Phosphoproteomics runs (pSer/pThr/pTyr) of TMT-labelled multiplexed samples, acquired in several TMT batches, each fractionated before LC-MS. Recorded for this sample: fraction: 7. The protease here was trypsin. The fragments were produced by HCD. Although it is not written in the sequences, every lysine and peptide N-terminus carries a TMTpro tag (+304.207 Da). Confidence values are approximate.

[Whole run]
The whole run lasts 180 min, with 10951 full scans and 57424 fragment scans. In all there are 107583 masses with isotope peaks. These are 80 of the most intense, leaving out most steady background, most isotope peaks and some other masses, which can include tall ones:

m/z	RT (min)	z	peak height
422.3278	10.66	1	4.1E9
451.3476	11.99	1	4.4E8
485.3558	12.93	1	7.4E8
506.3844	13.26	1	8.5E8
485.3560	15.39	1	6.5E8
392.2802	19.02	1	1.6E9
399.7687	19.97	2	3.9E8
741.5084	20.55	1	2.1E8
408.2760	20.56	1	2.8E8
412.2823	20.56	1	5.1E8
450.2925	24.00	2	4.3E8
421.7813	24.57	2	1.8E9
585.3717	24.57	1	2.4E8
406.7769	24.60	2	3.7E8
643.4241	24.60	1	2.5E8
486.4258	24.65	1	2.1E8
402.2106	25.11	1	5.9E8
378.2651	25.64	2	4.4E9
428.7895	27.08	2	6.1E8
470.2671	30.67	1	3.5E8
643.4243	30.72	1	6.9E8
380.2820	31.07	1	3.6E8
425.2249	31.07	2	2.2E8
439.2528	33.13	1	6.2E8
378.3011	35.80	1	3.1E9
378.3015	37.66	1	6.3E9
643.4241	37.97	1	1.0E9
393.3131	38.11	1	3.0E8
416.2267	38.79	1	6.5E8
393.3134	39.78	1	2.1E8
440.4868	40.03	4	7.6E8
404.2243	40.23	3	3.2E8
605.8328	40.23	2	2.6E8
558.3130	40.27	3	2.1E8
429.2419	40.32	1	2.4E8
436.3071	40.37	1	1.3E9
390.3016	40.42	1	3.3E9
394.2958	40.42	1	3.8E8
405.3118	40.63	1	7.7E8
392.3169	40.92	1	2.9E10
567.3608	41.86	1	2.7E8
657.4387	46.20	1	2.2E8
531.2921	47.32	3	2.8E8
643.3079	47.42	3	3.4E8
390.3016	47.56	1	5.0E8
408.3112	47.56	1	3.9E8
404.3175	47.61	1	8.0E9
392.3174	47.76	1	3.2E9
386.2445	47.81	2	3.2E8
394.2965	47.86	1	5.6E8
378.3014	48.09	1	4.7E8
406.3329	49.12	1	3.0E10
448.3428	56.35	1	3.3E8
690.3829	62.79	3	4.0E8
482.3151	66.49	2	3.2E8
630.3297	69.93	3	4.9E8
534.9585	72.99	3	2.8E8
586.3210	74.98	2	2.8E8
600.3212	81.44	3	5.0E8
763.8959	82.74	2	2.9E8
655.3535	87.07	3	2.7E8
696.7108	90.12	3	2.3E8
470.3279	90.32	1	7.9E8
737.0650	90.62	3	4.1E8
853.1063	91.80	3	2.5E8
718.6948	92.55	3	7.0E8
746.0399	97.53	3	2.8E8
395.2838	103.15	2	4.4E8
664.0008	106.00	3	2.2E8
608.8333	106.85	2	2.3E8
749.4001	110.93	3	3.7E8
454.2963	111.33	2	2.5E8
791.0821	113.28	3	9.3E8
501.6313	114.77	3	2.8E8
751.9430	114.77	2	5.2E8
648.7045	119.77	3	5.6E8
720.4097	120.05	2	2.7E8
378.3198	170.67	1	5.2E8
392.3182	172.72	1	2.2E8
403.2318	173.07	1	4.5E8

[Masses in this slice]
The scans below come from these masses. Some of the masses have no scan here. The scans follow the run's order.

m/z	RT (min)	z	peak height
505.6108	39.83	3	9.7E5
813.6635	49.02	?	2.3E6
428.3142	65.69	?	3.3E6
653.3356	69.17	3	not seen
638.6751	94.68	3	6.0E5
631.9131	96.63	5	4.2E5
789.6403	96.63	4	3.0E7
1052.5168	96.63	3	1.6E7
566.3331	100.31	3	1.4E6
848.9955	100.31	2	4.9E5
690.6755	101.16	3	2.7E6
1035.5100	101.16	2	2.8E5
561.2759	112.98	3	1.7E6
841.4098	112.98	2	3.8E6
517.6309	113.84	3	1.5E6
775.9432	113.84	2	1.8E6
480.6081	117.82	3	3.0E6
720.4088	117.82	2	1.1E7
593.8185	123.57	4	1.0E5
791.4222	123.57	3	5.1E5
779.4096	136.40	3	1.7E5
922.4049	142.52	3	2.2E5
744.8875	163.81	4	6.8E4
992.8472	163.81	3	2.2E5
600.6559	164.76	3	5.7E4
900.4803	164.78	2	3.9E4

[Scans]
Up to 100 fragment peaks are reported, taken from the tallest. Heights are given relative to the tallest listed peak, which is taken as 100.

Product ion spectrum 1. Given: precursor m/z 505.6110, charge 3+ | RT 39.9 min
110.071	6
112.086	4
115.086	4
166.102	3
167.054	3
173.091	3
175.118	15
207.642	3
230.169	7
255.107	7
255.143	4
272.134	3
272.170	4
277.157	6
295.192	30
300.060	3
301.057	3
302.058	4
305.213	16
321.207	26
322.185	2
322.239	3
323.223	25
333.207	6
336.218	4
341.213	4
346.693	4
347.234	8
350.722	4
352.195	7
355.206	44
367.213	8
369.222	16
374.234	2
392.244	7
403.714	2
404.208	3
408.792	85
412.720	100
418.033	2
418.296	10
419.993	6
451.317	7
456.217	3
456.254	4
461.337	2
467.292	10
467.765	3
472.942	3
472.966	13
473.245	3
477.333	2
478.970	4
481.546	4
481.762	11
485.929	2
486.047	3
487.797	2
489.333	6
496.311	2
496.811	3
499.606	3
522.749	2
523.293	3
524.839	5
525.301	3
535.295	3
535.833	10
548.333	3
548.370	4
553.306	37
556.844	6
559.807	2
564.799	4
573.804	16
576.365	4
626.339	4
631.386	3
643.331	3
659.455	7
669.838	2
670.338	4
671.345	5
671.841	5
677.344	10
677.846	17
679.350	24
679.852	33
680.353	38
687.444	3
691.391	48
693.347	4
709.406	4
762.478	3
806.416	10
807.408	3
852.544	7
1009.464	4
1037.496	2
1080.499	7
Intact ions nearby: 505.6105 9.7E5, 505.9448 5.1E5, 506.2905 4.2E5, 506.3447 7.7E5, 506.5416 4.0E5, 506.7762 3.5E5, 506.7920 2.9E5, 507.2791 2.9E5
Ion assignments: {"175.12": "y1 +R", "272.17": "y2 +P", "369.22": "y3 +P", "456.25": "y4 +S", "553.31": "y5 +P", "277.16": "y5 2+", "709.41": "y6 +R", "355.21": "y6 2+", "412.72": "y7 2+ +D", "418.30": "b1 +L", "489.33": "b2 +A", "576.37": "b3 +S", "691.39": "b4 +D", "806.42": "b5 +D", "481.76": "b6 2+ +R", "573.80": "b8 2+ +PS", "255.14": "y2-NH3", "352.20": "y3-NH3", "535.30": "y5-H2O", "346.69": "y6-NH3 2+", "807.41": "y7-NH3", "403.71": "y7-H2O 2+", "404.21": "y7-NH3 2+", "1009.46": "y9-NH3", "1080.50": "y10-NH3", "473.25": "b6-NH3 2+", "564.80": "b8-H2O 2+", "461.34": "a2", "548.37": "a3", "499.61": "prec-H2O 3+", "272.13": "int. DR", "456.22": "int. DRPS", "112.09": "immonium R-NH3", "305.21": "whole tag"}
Possible sequences:
#1 LASDDRPSPPR | secure

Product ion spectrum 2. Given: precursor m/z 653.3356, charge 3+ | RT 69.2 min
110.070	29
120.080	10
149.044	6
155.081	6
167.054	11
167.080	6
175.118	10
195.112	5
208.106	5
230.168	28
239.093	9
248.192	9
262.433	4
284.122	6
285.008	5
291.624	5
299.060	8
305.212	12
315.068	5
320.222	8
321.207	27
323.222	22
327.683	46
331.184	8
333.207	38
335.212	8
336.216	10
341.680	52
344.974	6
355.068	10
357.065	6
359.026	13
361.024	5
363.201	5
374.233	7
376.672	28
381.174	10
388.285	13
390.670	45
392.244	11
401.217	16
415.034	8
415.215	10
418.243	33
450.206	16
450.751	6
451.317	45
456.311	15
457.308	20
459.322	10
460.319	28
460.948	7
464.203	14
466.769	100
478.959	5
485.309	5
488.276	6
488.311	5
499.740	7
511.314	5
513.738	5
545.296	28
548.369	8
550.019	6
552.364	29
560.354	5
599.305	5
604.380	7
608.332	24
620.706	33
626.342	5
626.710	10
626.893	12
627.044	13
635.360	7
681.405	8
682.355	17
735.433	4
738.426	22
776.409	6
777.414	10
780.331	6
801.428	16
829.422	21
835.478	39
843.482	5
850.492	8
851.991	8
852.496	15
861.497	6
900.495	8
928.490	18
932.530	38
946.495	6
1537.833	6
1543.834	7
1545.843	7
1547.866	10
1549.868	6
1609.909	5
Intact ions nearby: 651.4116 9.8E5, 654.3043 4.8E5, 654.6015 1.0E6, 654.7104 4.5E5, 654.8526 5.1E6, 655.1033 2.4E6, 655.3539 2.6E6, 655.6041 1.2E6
Ion assignments: {"451.32": "y1 +K", "552.36": "y2 +T", "681.41": "y3 +E", "738.43": "y4 +G", "835.48": "y5 +P", "418.24": "y5 2+", "932.53": "y6 +P", "466.77": "y6 2+", "780.33": "b5", "390.67": "b5 2+", "464.20": "b6 2+ +F", "513.74": "b7 2+ +V", "488.28": "b3-H3PO4", "545.30": "b4-H3PO4", "682.36": "b5-H3PO4", "341.68": "b5-H3PO4 2+", "829.42": "b6-H3PO4", "415.22": "b6-H3PO4 2+", "928.49": "b7-H3PO4", "155.08": "int. PG", "195.11": "int. PP", "284.12": "int. PGE", "381.17": "int. PPGE", "110.07": "immonium H", "120.08": "immonium F", "305.21": "whole tag"}
Possible sequences:
#1 S(+79.97)GGGHFVPPGETK | favoured

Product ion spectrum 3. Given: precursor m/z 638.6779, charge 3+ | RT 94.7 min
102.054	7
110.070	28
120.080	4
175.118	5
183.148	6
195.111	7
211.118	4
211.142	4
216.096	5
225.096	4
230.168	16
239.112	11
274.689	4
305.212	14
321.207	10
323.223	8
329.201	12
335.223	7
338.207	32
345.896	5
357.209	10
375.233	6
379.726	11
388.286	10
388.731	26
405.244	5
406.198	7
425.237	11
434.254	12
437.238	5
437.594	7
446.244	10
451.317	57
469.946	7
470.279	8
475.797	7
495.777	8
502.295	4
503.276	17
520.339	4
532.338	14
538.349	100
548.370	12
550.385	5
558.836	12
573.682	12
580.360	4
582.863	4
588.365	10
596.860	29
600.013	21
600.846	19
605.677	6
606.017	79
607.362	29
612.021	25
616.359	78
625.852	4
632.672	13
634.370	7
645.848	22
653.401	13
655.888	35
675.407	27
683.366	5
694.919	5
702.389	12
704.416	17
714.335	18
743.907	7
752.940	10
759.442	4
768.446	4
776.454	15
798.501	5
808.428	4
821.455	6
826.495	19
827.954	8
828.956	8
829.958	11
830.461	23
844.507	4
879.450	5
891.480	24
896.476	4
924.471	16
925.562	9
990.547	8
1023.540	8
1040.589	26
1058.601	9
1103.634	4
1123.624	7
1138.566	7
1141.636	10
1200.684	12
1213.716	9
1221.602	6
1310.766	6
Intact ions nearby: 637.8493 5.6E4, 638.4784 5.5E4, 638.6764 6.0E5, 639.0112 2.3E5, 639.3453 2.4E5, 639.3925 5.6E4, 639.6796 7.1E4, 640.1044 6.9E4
Ion assignments: {"451.32": "y1 +K", "538.35": "y2 +S", "675.41": "y3 +H", "338.21": "y3 2+", "776.45": "y4 +T", "388.73": "y4 2+", "891.48": "y5 +D", "446.24": "y5 2+", "990.55": "y6 +V", "495.78": "y6 2+", "1103.63": "y7 +L", "1200.68": "y8 +P", "600.85": "y8 2+", "434.25": "b1 +E", "714.34": "b3 +S(+79.97)L", "924.47": "b5 +PL", "1023.54": "b6 +V", "1138.57": "b7 +D", "520.34": "y2-H2O", "329.20": "y3-H2O 2+", "379.73": "y4-H2O 2+", "437.24": "y5-H2O 2+", "503.28": "b2-H3PO4", "616.36": "b3-H3PO4", "826.50": "b5-H3PO4", "925.56": "b6-H3PO4", "1040.59": "b7-H3PO4", "1141.64": "b8-H3PO4", "1221.60": "b8-H2O", "683.37": "b10-H3PO4 2+", "896.48": "a5", "606.02": "prec-H3PO4 3+", "632.67": "prec-H2O 3+", "183.15": "int. LP-CO", "211.12": "int. TH-CO", "211.14": "int. LP", "225.10": "int. HS", "239.11": "int. TH", "425.24": "int. PLVD", "102.05": "immonium E", "110.07": "immonium H", "305.21": "whole tag"}
Possible sequences:
#1 ES(+79.97)LPLVDTHSK | secure

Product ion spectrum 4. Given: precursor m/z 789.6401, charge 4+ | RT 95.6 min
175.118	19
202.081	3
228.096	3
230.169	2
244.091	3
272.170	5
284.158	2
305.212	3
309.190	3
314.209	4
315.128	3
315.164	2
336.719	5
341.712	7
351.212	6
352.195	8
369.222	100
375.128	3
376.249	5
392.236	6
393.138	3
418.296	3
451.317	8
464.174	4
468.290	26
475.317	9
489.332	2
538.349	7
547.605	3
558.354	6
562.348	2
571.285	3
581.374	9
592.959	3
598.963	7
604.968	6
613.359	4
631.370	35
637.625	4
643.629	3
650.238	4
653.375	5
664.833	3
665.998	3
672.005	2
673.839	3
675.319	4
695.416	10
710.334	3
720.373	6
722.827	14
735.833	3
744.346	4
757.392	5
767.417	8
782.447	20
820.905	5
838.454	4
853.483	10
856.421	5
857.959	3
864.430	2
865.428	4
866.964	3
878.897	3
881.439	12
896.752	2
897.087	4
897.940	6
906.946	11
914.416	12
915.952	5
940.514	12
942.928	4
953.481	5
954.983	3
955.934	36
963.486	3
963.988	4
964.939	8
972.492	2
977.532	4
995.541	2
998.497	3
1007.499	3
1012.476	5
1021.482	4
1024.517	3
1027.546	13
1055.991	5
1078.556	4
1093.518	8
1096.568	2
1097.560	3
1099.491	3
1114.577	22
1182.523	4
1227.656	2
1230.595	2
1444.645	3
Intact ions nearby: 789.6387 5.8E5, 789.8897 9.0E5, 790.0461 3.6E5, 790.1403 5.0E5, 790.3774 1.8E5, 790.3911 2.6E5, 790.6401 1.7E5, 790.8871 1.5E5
Ion assignments: {"175.12": "y1 +R", "272.17": "y2 +P", "369.22": "y3 +P", "468.29": "y4 +V", "581.37": "y5 +I", "695.42": "y6 +N", "782.45": "y7 +S", "853.48": "y8 +A", "940.51": "y9 +S", "1027.55": "y10 +S", "1114.58": "y11 +S", "1227.66": "y12 +I", "376.25": "b1 +A", "475.32": "b2 +V", "562.35": "b3 +S", "1444.65": "b10", "722.83": "b10 2+", "878.90": "b14 2+", "914.42": "b15 2+ +A", "964.94": "b16 2+ +T", "1021.48": "b17 2+ +I", "351.21": "y3-H2O", "352.20": "y3-NH3", "1096.57": "y11-H2O", "1097.56": "y11-NH3", "631.37": "b4-H3PO4", "1093.52": "b8-H3PO4", "673.84": "b10-H3PO4 2+", "865.43": "b15-H3PO4 2+", "915.95": "b16-H3PO4 2+", "955.93": "b16-H2O 2+", "972.49": "b17-H3PO4 2+", "1012.48": "b17-H2O 2+", "1055.99": "b18-H2O 2+", "202.08": "int. SN", "315.16": "int. SNI", "305.21": "whole tag"}
Possible sequences:
#1 AVSS(+79.97)PPTS(+79.97)PRPGSAATISSSASNIVPPR | probable
#2 AVSS(+79.97)PPT(+79.97)SPRPGSAATISSSASNIVPPR | outside chance
The peaks do not settle the modification site.

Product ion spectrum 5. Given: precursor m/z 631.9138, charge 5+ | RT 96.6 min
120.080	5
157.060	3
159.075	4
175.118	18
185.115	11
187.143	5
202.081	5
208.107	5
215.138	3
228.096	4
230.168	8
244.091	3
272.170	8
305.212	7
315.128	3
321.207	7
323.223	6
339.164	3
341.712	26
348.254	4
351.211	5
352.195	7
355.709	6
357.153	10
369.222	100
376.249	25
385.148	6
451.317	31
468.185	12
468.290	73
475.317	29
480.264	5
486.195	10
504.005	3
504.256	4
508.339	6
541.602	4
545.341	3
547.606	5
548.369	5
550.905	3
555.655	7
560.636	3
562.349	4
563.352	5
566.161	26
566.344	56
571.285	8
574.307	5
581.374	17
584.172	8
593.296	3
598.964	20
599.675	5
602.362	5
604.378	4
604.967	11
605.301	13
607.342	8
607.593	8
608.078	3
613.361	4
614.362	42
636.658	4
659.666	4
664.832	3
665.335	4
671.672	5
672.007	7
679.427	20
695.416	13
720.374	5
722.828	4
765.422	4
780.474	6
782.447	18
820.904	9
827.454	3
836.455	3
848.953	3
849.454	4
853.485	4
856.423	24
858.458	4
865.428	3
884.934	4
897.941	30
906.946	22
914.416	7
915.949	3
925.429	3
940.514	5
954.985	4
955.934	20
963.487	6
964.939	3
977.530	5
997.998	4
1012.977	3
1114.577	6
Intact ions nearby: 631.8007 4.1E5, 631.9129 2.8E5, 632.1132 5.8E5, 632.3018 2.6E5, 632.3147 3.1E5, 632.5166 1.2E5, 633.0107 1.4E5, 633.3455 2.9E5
The same neutral mass as scan 4, at another charge. Recurring here: scan 4's y3, y4, y5, y6, y7, y8, y9 and y11.
Ion assignments: {"175.12": "y1 +R", "272.17": "y2 +P", "369.22": "y3 +P", "185.12": "y3 2+", "468.29": "y4 +V", "581.37": "y5 +I", "695.42": "y6 +N", "782.45": "y7 +S", "853.49": "y8 +A", "940.51": "y9 +S", "1114.58": "y11 +SS", "376.25": "b1 +A", "475.32": "b2 +V", "562.35": "b3 +S", "722.83": "b10 2+", "914.42": "b15 2+", "964.94": "b16 2+ +T", "351.21": "y3-H2O", "352.20": "y3-NH3", "765.42": "y7-NH3", "836.46": "y8-NH3", "865.43": "b15-H3PO4 2+", "915.95": "b16-H3PO4 2+", "955.93": "b16-H2O 2+", "1012.98": "b17-NH3 2+", "348.25": "a1", "305.21": "whole tag"}
Possible sequences:
#1 AVSS(+79.97)PPTS(+79.97)PRPGSAATISSSASNIVPPR | favoured
#2 AVSS(+79.97)PPT(+79.97)SPRPGSAATISSSASNIVPPR | outside chance
#3 AVSS(+79.97)PPTSPRPGS(+79.97)AATISSSASNIVPPR | outside chance
The peaks do not settle the modification site.

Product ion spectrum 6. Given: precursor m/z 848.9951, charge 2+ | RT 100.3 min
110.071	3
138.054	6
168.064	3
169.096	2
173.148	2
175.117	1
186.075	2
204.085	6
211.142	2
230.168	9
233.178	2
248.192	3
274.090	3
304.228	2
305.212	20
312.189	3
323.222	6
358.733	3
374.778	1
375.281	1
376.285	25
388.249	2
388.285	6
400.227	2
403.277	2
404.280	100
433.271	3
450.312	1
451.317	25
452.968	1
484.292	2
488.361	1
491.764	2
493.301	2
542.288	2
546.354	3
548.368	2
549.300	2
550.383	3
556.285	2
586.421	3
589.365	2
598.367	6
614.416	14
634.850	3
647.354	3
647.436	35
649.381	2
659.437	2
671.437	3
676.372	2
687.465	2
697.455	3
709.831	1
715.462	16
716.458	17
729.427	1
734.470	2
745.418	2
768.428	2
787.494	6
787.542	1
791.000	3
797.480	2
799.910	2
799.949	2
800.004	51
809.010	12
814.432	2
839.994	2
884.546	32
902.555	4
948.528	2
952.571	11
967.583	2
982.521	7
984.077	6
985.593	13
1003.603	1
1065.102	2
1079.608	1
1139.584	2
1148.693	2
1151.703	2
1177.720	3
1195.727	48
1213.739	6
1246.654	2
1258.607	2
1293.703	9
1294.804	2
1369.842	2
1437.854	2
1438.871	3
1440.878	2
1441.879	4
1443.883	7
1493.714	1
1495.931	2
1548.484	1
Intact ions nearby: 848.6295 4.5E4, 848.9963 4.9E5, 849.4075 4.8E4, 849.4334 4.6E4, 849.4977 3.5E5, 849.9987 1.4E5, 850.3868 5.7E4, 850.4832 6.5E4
Ion assignments: {"451.32": "y1 +K", "550.38": "y2 +V", "647.44": "y3 +P", "814.43": "y4 +S(+79.97)", "982.52": "y6 +PA", "491.76": "y6 2+", "542.29": "y7 2+ +T", "1293.70": "y9 +PI", "647.35": "y9 2+", "404.28": "b1 +V", "614.42": "b3 +PI", "715.46": "b4 +T", "716.46": "y4-H3PO4", "787.49": "y5-H3PO4", "884.55": "y6-H3PO4", "985.59": "y7-H3PO4", "493.30": "y7-H3PO4 2+", "1195.73": "y9-H3PO4", "598.37": "y9-H3PO4 2+", "697.46": "b4-H2O", "952.57": "b7-H3PO4", "1148.69": "b9-H3PO4", "376.29": "a1", "586.42": "a3", "687.47": "a4", "800.00": "prec-H3PO4 2+", "839.99": "prec-H2O 2+", "169.10": "int. PA", "211.14": "int. PI", "312.19": "int. PIT", "305.21": "whole tag"}
Possible sequences:
#1 VPITPAS(+79.97)PVK | secure

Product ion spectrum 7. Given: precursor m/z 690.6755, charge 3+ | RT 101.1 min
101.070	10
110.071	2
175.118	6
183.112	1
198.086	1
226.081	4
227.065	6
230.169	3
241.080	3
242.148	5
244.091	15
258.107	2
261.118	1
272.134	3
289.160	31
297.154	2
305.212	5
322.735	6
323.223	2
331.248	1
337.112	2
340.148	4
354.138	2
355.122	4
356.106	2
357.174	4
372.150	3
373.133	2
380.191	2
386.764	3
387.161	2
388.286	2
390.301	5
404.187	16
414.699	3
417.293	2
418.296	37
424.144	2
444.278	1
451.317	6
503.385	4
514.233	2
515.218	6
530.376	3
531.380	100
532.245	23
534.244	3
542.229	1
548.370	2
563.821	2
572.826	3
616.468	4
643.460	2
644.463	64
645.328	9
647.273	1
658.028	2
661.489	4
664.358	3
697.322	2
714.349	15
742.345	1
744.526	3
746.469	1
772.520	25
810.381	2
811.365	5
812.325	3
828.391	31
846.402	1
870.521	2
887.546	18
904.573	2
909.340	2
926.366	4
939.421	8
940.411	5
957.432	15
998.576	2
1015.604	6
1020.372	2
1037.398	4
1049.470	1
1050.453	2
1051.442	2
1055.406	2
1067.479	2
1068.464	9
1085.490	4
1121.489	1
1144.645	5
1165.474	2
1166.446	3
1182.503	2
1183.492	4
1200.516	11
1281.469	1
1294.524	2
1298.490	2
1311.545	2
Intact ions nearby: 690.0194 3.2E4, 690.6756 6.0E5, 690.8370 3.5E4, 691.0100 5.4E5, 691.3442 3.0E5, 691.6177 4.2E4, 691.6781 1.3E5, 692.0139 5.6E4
Ion assignments: {"175.12": "y1 +R", "289.16": "y2 +N", "404.19": "y3 +D", "532.25": "y4 +Q", "645.33": "y5 +L", "812.33": "y6 +S(+79.97)", "926.37": "y7 +N", "1055.41": "y8 +E", "1298.49": "y10 +DQ", "418.30": "b1 +L", "531.38": "b2 +L", "644.46": "b3 +L", "772.52": "b4 +Q", "887.55": "b5 +D", "1015.60": "b6 +Q", "1144.65": "b7 +E", "272.13": "y2-NH3", "387.16": "y3-NH3", "514.23": "y4-H2O", "515.22": "y4-NH3", "714.35": "y6-H3PO4", "828.39": "y7-H3PO4", "909.34": "y7-NH3", "414.70": "y7-H3PO4 2+", "957.43": "y8-H3PO4", "1037.40": "y8-H2O", "1085.49": "y9-H3PO4", "1166.45": "y9-NH3", "1200.52": "y10-H3PO4", "1281.47": "y10-NH3", "870.52": "b5-NH3", "998.58": "b6-NH3", "390.30": "a1", "503.39": "a2", "616.47": "a3", "744.53": "a4", "242.15": "int. LQ", "244.09": "int. QD", "258.11": "int. QE", "355.12": "int. DQE-H2O", "357.17": "int. LQD", "372.15": "int. QDQ", "373.13": "int. DQE", "101.07": "immonium Q", "305.21": "whole tag"}
Possible sequences:
#1 LLLQDQENS(+79.97)LQDNR | secure

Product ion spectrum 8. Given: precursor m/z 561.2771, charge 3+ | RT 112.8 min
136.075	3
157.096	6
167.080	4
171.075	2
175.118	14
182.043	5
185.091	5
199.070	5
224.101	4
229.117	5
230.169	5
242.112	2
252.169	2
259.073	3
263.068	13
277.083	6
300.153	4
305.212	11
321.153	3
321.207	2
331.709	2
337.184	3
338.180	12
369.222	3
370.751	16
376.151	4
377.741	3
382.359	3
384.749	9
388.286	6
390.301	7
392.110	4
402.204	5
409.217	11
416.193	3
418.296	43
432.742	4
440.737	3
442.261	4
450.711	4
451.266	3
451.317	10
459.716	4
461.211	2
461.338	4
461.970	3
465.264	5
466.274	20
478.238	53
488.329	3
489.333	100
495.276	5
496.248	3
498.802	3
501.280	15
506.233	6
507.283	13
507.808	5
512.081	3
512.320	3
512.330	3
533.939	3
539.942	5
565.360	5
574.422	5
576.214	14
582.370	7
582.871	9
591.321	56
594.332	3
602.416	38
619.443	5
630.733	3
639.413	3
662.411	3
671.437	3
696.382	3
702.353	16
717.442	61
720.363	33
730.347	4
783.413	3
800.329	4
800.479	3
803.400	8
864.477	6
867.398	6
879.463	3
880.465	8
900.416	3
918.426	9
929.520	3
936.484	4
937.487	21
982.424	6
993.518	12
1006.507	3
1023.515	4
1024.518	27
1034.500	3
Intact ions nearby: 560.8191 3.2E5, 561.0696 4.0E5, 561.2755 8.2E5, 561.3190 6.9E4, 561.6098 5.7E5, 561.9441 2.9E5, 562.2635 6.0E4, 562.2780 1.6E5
Ion assignments: {"175.12": "y1 +R", "338.18": "y2 +Y", "409.22": "y3 +A", "576.21": "y4 +S(+79.97)", "418.30": "b1 +L", "489.33": "b2 +A", "602.42": "b3 +L", "717.44": "b4 +D", "864.48": "b5 +M(+15.99)", "993.52": "b6 +E", "321.15": "y2-NH3", "478.24": "y4-H3PO4", "591.32": "y5-H3PO4", "720.36": "y6-H3PO4", "800.33": "y6-H2O", "867.40": "y7-H3PO4", "982.42": "y8-H3PO4", "800.48": "b5-CH4SO", "929.52": "b6-CH4SO", "390.30": "a1", "461.34": "a2", "574.42": "a3", "539.94": "prec-CH4SO 3+", "229.12": "int. LD", "259.07": "int. M(+15.99)E-H2O", "263.07": "int. DM(+15.99)", "277.08": "int. M(+15.99)E", "300.15": "int. ALD", "376.15": "int. LDM(+15.99)", "392.11": "int. DM(+15.99)E", "136.08": "immonium Y", "305.21": "whole tag"}
Possible sequences:
#1 LALDM(+15.99)EIS(+79.97)AYR | secure

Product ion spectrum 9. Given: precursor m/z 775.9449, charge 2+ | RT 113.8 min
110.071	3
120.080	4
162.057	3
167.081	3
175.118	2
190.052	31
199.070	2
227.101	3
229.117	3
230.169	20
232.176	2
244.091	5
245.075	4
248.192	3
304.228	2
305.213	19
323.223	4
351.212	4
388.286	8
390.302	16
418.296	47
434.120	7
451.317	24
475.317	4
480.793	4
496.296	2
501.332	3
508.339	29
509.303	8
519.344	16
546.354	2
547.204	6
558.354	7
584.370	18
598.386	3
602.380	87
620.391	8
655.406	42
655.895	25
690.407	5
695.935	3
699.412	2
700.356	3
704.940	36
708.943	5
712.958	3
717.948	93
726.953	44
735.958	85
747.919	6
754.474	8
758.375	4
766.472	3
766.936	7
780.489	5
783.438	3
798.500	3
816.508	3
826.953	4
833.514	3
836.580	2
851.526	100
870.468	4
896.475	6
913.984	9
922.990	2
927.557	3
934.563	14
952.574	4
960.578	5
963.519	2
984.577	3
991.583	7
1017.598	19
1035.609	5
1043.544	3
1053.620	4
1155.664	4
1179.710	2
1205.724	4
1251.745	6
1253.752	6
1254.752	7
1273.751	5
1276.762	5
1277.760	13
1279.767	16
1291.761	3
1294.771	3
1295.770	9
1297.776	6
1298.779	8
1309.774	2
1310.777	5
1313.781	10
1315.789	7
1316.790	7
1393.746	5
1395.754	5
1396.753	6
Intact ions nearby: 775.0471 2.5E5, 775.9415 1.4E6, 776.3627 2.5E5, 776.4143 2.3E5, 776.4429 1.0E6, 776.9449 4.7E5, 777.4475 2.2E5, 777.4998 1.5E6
Ion assignments: {"451.32": "y1 +K", "508.34": "y2 +G", "655.41": "y3 +F", "754.47": "y4 +V", "851.53": "y5 +P", "418.30": "b1 +L", "519.34": "b2 +T", "700.36": "b3 +T(+79.97)", "896.48": "b5 +PV", "1043.54": "b6 +F", "934.56": "y6-H3PO4", "1035.61": "y7-H3PO4", "501.33": "b2-H2O", "602.38": "b3-H3PO4", "798.50": "b5-H3PO4", "390.30": "a1", "726.95": "prec-H3PO4 2+", "766.94": "prec-H2O 2+", "120.08": "immonium F", "305.21": "whole tag"}
Possible sequences:
#1 LTT(+79.97)PVFGK | secure

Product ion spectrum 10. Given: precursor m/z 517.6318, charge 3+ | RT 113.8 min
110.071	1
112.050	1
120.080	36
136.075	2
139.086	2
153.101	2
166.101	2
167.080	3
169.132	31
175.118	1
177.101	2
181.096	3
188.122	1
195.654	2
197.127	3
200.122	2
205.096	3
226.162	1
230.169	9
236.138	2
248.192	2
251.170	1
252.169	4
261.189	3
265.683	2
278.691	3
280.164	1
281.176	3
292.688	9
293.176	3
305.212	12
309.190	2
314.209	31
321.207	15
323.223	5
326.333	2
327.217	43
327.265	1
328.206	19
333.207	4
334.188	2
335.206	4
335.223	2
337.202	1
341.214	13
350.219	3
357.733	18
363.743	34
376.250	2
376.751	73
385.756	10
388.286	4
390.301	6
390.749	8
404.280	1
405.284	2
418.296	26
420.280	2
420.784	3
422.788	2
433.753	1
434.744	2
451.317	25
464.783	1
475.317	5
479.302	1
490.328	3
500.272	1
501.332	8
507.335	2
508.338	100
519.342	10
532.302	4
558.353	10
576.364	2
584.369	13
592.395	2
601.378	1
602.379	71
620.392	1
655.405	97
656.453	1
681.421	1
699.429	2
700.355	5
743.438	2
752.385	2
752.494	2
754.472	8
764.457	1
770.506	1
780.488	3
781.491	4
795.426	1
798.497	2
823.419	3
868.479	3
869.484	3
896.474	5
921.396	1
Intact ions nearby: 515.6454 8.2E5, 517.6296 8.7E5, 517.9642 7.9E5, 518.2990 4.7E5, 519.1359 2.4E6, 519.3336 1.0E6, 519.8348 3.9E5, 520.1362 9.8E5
The same neutral mass as scan 9, at another charge and at about the same time. Recurring here: that scan's b1, b2, b3, b5, y1, y2, y3 and y4.
Ion assignments: {"451.32": "y1 +K", "226.16": "y1 2+", "508.34": "y2 +G", "655.41": "y3 +F", "328.21": "y3 2+", "754.47": "y4 +V", "418.30": "b1 +L", "519.34": "b2 +T", "700.36": "b3 +T(+79.97)", "896.47": "b5 +PV", "490.33": "y2-H2O", "501.33": "b2-H2O", "602.38": "b3-H3PO4", "699.43": "b4-H3PO4", "798.50": "b5-H3PO4", "390.30": "a1", "868.48": "a5", "169.13": "int. PV-CO", "177.10": "int. FG-CO", "197.13": "int. PV", "205.10": "int. FG", "120.08": "immonium F", "305.21": "whole tag", "869.48": "a5 iso1"}
Possible sequences:
#1 LTT(+79.97)PVFGK | probable

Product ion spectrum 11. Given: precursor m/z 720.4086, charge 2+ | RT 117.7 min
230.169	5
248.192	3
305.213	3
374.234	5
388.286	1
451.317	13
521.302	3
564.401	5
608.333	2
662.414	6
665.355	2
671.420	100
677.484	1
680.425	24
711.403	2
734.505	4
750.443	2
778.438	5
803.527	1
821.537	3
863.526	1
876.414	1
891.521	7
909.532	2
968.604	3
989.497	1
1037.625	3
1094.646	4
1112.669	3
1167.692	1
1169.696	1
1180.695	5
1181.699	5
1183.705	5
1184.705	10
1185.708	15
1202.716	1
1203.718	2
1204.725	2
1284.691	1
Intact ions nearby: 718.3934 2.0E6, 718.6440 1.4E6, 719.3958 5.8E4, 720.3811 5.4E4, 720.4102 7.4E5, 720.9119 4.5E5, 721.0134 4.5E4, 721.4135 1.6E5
Ion assignments: {"451.32": "y1 +K", "564.40": "y2 +I", "677.48": "y3 +L", "734.51": "y4 +G", "821.54": "y5 +S", "968.60": "y6 +F", "876.41": "b5", "989.50": "b6 +I", "803.53": "y5-H2O", "521.30": "b2-H3PO4", "608.33": "b3-H3PO4", "665.36": "b4-H3PO4", "778.44": "b5-H3PO4", "891.52": "b6-H3PO4", "671.42": "prec-H3PO4 2+", "711.40": "prec-H2O 2+", "305.21": "whole tag"}
Possible sequences:
#1 S(+79.97)FSGLIK | secure

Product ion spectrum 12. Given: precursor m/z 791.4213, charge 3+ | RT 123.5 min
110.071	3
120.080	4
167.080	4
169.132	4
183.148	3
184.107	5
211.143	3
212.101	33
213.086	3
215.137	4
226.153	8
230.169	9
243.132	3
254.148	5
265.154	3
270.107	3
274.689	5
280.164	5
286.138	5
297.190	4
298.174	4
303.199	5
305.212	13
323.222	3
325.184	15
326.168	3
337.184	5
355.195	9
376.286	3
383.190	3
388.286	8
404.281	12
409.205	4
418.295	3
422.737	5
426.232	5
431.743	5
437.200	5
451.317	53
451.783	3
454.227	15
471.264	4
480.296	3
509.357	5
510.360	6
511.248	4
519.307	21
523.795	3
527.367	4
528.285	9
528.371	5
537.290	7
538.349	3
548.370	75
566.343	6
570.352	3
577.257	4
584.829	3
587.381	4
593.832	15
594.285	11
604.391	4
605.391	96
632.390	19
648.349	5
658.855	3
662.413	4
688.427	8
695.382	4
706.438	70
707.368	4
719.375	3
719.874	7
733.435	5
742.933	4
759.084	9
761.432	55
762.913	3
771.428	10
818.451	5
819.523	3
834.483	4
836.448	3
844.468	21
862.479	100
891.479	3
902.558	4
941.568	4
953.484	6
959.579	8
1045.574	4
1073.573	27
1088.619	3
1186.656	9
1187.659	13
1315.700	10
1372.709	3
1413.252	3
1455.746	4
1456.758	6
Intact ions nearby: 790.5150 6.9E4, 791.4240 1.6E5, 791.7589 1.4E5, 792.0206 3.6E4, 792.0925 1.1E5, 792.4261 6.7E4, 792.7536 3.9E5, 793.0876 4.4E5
Ion assignments: {"451.32": "y1 +K", "548.37": "y2 +P", "274.69": "y2 2+", "605.39": "y3 +G", "303.20": "y3 2+", "706.44": "y4 +T", "819.52": "y5 +L", "707.37": "y10 2+", "404.28": "b1 +V", "519.31": "b2 +D", "632.39": "b3 +I", "761.43": "b4 +E", "862.48": "b5 +T", "1073.57": "b7 +PN", "1186.66": "b8 +L", "1315.70": "b9 +E", "1372.71": "b10 +G", "587.38": "y3-H2O", "688.43": "y4-H2O", "902.56": "y6-H3PO4", "451.78": "y6-H3PO4 2+", "959.58": "y7-H3PO4", "480.30": "y7-H3PO4 2+", "1088.62": "y8-H3PO4", "844.47": "b5-H2O", "1455.75": "b11-H3PO4", "376.29": "a1", "604.39": "a3", "733.44": "a4", "834.48": "a5", "1045.57": "a7", "184.11": "int. PN-CO", "212.10": "int. PN", "215.14": "int. LT", "243.13": "int. IE", "325.18": "int. PNL", "426.23": "int. TPNL", "454.23": "int. PNLE", "511.25": "int. PNLEG", "305.21": "whole tag", "1187.66": "b8 iso1", "1456.76": "b11-H3PO4 iso1"}
Possible sequences:
#1 VDIETPNLEGT(+79.97)LTGPK | secure

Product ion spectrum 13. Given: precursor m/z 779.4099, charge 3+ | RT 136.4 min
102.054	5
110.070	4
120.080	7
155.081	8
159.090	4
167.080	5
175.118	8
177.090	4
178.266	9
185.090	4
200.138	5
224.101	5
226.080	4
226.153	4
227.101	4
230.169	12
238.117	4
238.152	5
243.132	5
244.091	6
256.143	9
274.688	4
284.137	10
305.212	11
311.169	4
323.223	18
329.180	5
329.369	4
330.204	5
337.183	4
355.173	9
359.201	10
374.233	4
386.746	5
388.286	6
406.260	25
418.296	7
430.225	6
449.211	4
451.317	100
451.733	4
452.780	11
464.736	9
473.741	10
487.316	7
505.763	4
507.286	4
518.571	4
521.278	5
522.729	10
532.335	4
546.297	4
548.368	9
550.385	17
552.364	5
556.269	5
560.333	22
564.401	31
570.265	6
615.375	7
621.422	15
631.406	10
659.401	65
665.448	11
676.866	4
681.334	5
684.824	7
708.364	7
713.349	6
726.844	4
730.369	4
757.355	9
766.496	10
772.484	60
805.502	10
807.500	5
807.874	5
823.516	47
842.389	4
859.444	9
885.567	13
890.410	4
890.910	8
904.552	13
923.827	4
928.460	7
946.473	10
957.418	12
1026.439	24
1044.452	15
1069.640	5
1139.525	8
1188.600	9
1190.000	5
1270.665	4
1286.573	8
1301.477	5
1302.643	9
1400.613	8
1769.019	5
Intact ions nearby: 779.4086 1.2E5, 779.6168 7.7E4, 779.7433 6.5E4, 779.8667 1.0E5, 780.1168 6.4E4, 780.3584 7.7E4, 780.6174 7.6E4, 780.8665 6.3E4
Ion assignments: {"451.32": "y1 +K", "564.40": "y2 +I", "665.45": "y3 +T", "766.50": "y4 +T", "823.52": "y5 +G", "418.30": "b1 +I", "713.35": "b4 +S(+79.97)GA", "842.39": "b5 +E", "957.42": "b6 +D", "1044.45": "b7 +S", "1286.57": "b9 +IE", "1400.61": "b10 +N", "805.50": "y5-H2O", "487.32": "b2-H3PO4", "615.38": "b4-H3PO4", "859.44": "b6-H3PO4", "946.47": "b7-H3PO4", "1026.44": "b7-H2O", "1139.53": "b8-H2O", "1188.60": "b9-H3PO4", "1302.64": "b10-H3PO4", "102.05": "immonium E", "305.21": "whole tag"}
Possible sequences:
#1 IS(+79.97)GAEDSIENIGTTIK | secure

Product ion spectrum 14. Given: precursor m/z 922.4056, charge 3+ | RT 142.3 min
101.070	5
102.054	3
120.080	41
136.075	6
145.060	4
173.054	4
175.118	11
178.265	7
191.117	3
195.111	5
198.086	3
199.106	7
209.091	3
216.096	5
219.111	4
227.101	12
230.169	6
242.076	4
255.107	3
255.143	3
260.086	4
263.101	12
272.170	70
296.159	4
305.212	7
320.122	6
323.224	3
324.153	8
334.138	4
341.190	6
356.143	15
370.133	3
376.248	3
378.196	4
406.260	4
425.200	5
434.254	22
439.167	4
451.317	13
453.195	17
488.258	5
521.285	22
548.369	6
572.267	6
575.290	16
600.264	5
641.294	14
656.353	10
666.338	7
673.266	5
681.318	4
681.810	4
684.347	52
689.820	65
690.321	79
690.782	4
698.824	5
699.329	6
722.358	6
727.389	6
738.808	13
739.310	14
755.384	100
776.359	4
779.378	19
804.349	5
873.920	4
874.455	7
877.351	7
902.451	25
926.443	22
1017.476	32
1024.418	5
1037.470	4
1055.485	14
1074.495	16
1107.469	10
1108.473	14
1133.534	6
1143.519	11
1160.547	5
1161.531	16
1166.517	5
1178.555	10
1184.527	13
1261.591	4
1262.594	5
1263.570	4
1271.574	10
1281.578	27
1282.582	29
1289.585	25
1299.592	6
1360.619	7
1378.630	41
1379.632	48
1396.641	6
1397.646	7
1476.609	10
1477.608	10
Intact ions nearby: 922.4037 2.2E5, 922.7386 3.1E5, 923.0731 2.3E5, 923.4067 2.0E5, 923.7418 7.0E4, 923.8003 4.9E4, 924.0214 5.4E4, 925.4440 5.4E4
Ion assignments: {"175.12": "y1 +R", "272.17": "y2 +P", "439.17": "y3 +S(+79.97)", "673.27": "y5 +SF", "877.35": "y7 +GF", "1024.42": "y8 +F", "1476.61": "y12", "738.81": "y12 2+", "434.25": "b1 +E", "521.29": "b2 +S", "684.35": "b3 +Y", "755.38": "b4 +A", "902.45": "b5 +F", "1017.48": "b6 +D", "1074.50": "b7 +G", "1161.53": "b8 +S", "1289.59": "b9 +Q", "255.14": "y2-NH3", "341.19": "y3-H3PO4", "488.26": "y4-H3PO4", "575.29": "y5-H3PO4", "722.36": "y6-H3PO4", "779.38": "y7-H3PO4", "926.44": "y8-H3PO4", "1055.49": "y9-H3PO4", "1184.53": "y10-H3PO4", "1281.58": "y11-H3PO4", "641.29": "y11-H3PO4 2+", "1378.63": "y12-H3PO4", "689.82": "y12-H3PO4 2+", "666.34": "b3-H2O", "1143.52": "b8-H2O", "1271.57": "b9-H2O", "406.26": "a1", "656.35": "a3", "727.39": "a4", "874.46": "a5", "1133.53": "a8", "1261.59": "a9", "145.06": "int. GS", "173.05": "int. DG", "191.12": "int. AF-CO", "195.11": "int. PP", "198.09": "int. SQ-H2O", "199.11": "int. PE-CO", "209.09": "int. PE-H2O", "216.10": "int. SQ", "219.11": "int. AF", "227.10": "int. PE", "242.08": "int. DGS-H2O", "260.09": "int. DGS", "263.10": "int. FD", "320.12": "int. FDG", "324.15": "int. PPE", "334.14": "int. AFD", "356.14": "int. PEE", "453.20": "int. PPEE", "600.26": "int. PPEEF", "101.07": "immonium Q", "102.05": "immonium E", "120.08": "immonium F", "136.08": "immonium Y", "305.21": "whole tag", "690.32": "y12-H3PO4 2+ iso1", "739.31": "y12 2+ iso1", "1262.59": "a9 iso1", "1282.58": "y11-H3PO4 iso1", "1379.63": "y12-H3PO4 iso1", "1477.61": "y12 iso1"}
Possible sequences:
#1 ESYAFDGSQPPEEFGFSFS(+79.97)PR | secure

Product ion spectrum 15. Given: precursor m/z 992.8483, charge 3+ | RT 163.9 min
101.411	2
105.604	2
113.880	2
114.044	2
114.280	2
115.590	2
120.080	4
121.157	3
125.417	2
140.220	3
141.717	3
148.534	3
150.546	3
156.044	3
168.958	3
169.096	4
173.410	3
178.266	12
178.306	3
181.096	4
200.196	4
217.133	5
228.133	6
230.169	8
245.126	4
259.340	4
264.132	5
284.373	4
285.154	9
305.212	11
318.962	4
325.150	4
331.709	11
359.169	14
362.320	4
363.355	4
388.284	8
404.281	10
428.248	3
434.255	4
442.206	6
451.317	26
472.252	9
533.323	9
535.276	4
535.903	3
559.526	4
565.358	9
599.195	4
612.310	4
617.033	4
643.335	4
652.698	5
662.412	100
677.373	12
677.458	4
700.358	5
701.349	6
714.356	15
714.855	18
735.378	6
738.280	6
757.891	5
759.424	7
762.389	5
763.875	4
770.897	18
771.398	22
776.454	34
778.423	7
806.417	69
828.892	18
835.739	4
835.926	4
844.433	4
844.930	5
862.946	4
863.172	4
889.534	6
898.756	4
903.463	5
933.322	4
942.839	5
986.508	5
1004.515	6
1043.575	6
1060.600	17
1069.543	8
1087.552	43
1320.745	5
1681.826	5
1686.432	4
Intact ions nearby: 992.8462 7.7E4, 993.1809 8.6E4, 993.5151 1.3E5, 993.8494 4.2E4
Ion assignments: {"451.32": "y1 +K", "565.36": "y2 +N", "662.41": "y3 +P", "331.71": "y3 2+", "776.45": "y4 +N", "889.53": "y5 +L", "1060.60": "y7 +GN", "1320.75": "y9 +FI", "404.28": "b1 +V", "533.32": "b2 +E", "677.37": "b4 +GS", "806.42": "b5 +E", "903.46": "b6 +P", "1004.52": "b7 +T", "759.42": "y4-NH3", "1043.58": "y7-NH3", "986.51": "b7-H2O", "1087.55": "b8-H3PO4", "778.42": "a5", "217.13": "int. PF-CO", "228.13": "int. NL", "245.13": "int. PF", "285.15": "int. IGN", "359.17": "int. PFN", "472.25": "int. PFNL", "738.28": "int. PTT(+79.97)PFN", "120.08": "immonium F", "305.21": "whole tag"}
Possible sequences:
#1 VEGSEPTT(+79.97)PFNLFIGNLNPNK | secure

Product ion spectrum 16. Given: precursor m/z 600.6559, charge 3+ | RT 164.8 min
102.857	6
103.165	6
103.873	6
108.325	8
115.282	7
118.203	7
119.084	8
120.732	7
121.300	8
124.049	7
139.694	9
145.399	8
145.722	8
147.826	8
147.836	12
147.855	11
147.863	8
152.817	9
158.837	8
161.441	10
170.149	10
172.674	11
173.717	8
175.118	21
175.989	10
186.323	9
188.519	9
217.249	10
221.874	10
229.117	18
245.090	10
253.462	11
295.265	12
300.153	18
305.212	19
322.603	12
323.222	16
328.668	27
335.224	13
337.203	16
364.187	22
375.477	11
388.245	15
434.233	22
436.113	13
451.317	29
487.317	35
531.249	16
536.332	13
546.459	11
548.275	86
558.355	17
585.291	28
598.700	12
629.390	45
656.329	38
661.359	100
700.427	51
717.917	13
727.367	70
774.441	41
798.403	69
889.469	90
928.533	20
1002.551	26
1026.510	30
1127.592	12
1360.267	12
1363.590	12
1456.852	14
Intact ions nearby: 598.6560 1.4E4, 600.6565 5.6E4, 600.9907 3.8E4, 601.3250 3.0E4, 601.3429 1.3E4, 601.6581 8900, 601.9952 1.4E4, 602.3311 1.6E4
Ion assignments: {"175.12": "y1 +R", "434.23": "y4 +SAT", "548.28": "y5 +N", "661.36": "y6 +L", "774.44": "y7 +I", "889.47": "y8 +D", "1002.55": "y9 +L", "585.29": "b2 +S(+79.97)L", "656.33": "b3 +A", "727.37": "b4 +A", "798.40": "b5 +A", "1026.51": "b7 +LD", "531.25": "y5-NH3", "1127.59": "y11-NH3", "487.32": "b2-H3PO4", "558.36": "b3-H3PO4", "629.39": "b4-H3PO4", "700.43": "b5-H3PO4", "928.53": "b7-H3PO4", "229.12": "int. LD", "300.15": "int. ALD", "305.21": "whole tag"}
Possible sequences:
#1 S(+79.97)LAAALDILNSATR | secure

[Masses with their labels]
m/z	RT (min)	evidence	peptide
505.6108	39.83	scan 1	LASDDRPSPPR
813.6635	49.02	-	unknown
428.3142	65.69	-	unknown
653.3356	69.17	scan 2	S(+79.97)GGGHFVPPGETK (uncertain)
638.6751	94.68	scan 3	ES(+79.97)LPLVDTHSK
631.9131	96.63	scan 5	AVSS(+79.97)PPTS(+79.97)PRPGSAATISSSASNIVPPR (site uncertain)
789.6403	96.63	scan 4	AVSS(+79.97)PPTS(+79.97)PRPGSAATISSSASNIVPPR (site uncertain)
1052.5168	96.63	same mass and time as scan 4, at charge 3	AVSS(+79.97)PPTS(+79.97)PRPGSAATISSSASNIVPPR (site uncertain)
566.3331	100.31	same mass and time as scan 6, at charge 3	VPITPAS(+79.97)PVK
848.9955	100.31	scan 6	VPITPAS(+79.97)PVK
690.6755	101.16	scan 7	LLLQDQENS(+79.97)LQDNR
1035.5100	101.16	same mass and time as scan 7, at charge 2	LLLQDQENS(+79.97)LQDNR
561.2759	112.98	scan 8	LALDM(+15.99)EIS(+79.97)AYR
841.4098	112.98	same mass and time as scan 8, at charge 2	LALDM(+15.99)EIS(+79.97)AYR
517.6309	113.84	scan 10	LTT(+79.97)PVFGK
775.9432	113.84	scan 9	LTT(+79.97)PVFGK
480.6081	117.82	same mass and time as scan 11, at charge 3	S(+79.97)FSGLIK
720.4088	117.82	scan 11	S(+79.97)FSGLIK
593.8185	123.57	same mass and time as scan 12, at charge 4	VDIETPNLEGT(+79.97)LTGPK
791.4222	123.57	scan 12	VDIETPNLEGT(+79.97)LTGPK
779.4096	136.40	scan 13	IS(+79.97)GAEDSIENIGTTIK
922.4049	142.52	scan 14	ESYAFDGSQPPEEFGFSFS(+79.97)PR
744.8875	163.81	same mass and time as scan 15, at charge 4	VEGSEPTT(+79.97)PFNLFIGNLNPNK
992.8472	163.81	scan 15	VEGSEPTT(+79.97)PFNLFIGNLNPNK
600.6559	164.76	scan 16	S(+79.97)LAAALDILNSATR
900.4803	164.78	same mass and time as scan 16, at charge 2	S(+79.97)LAAALDILNSATR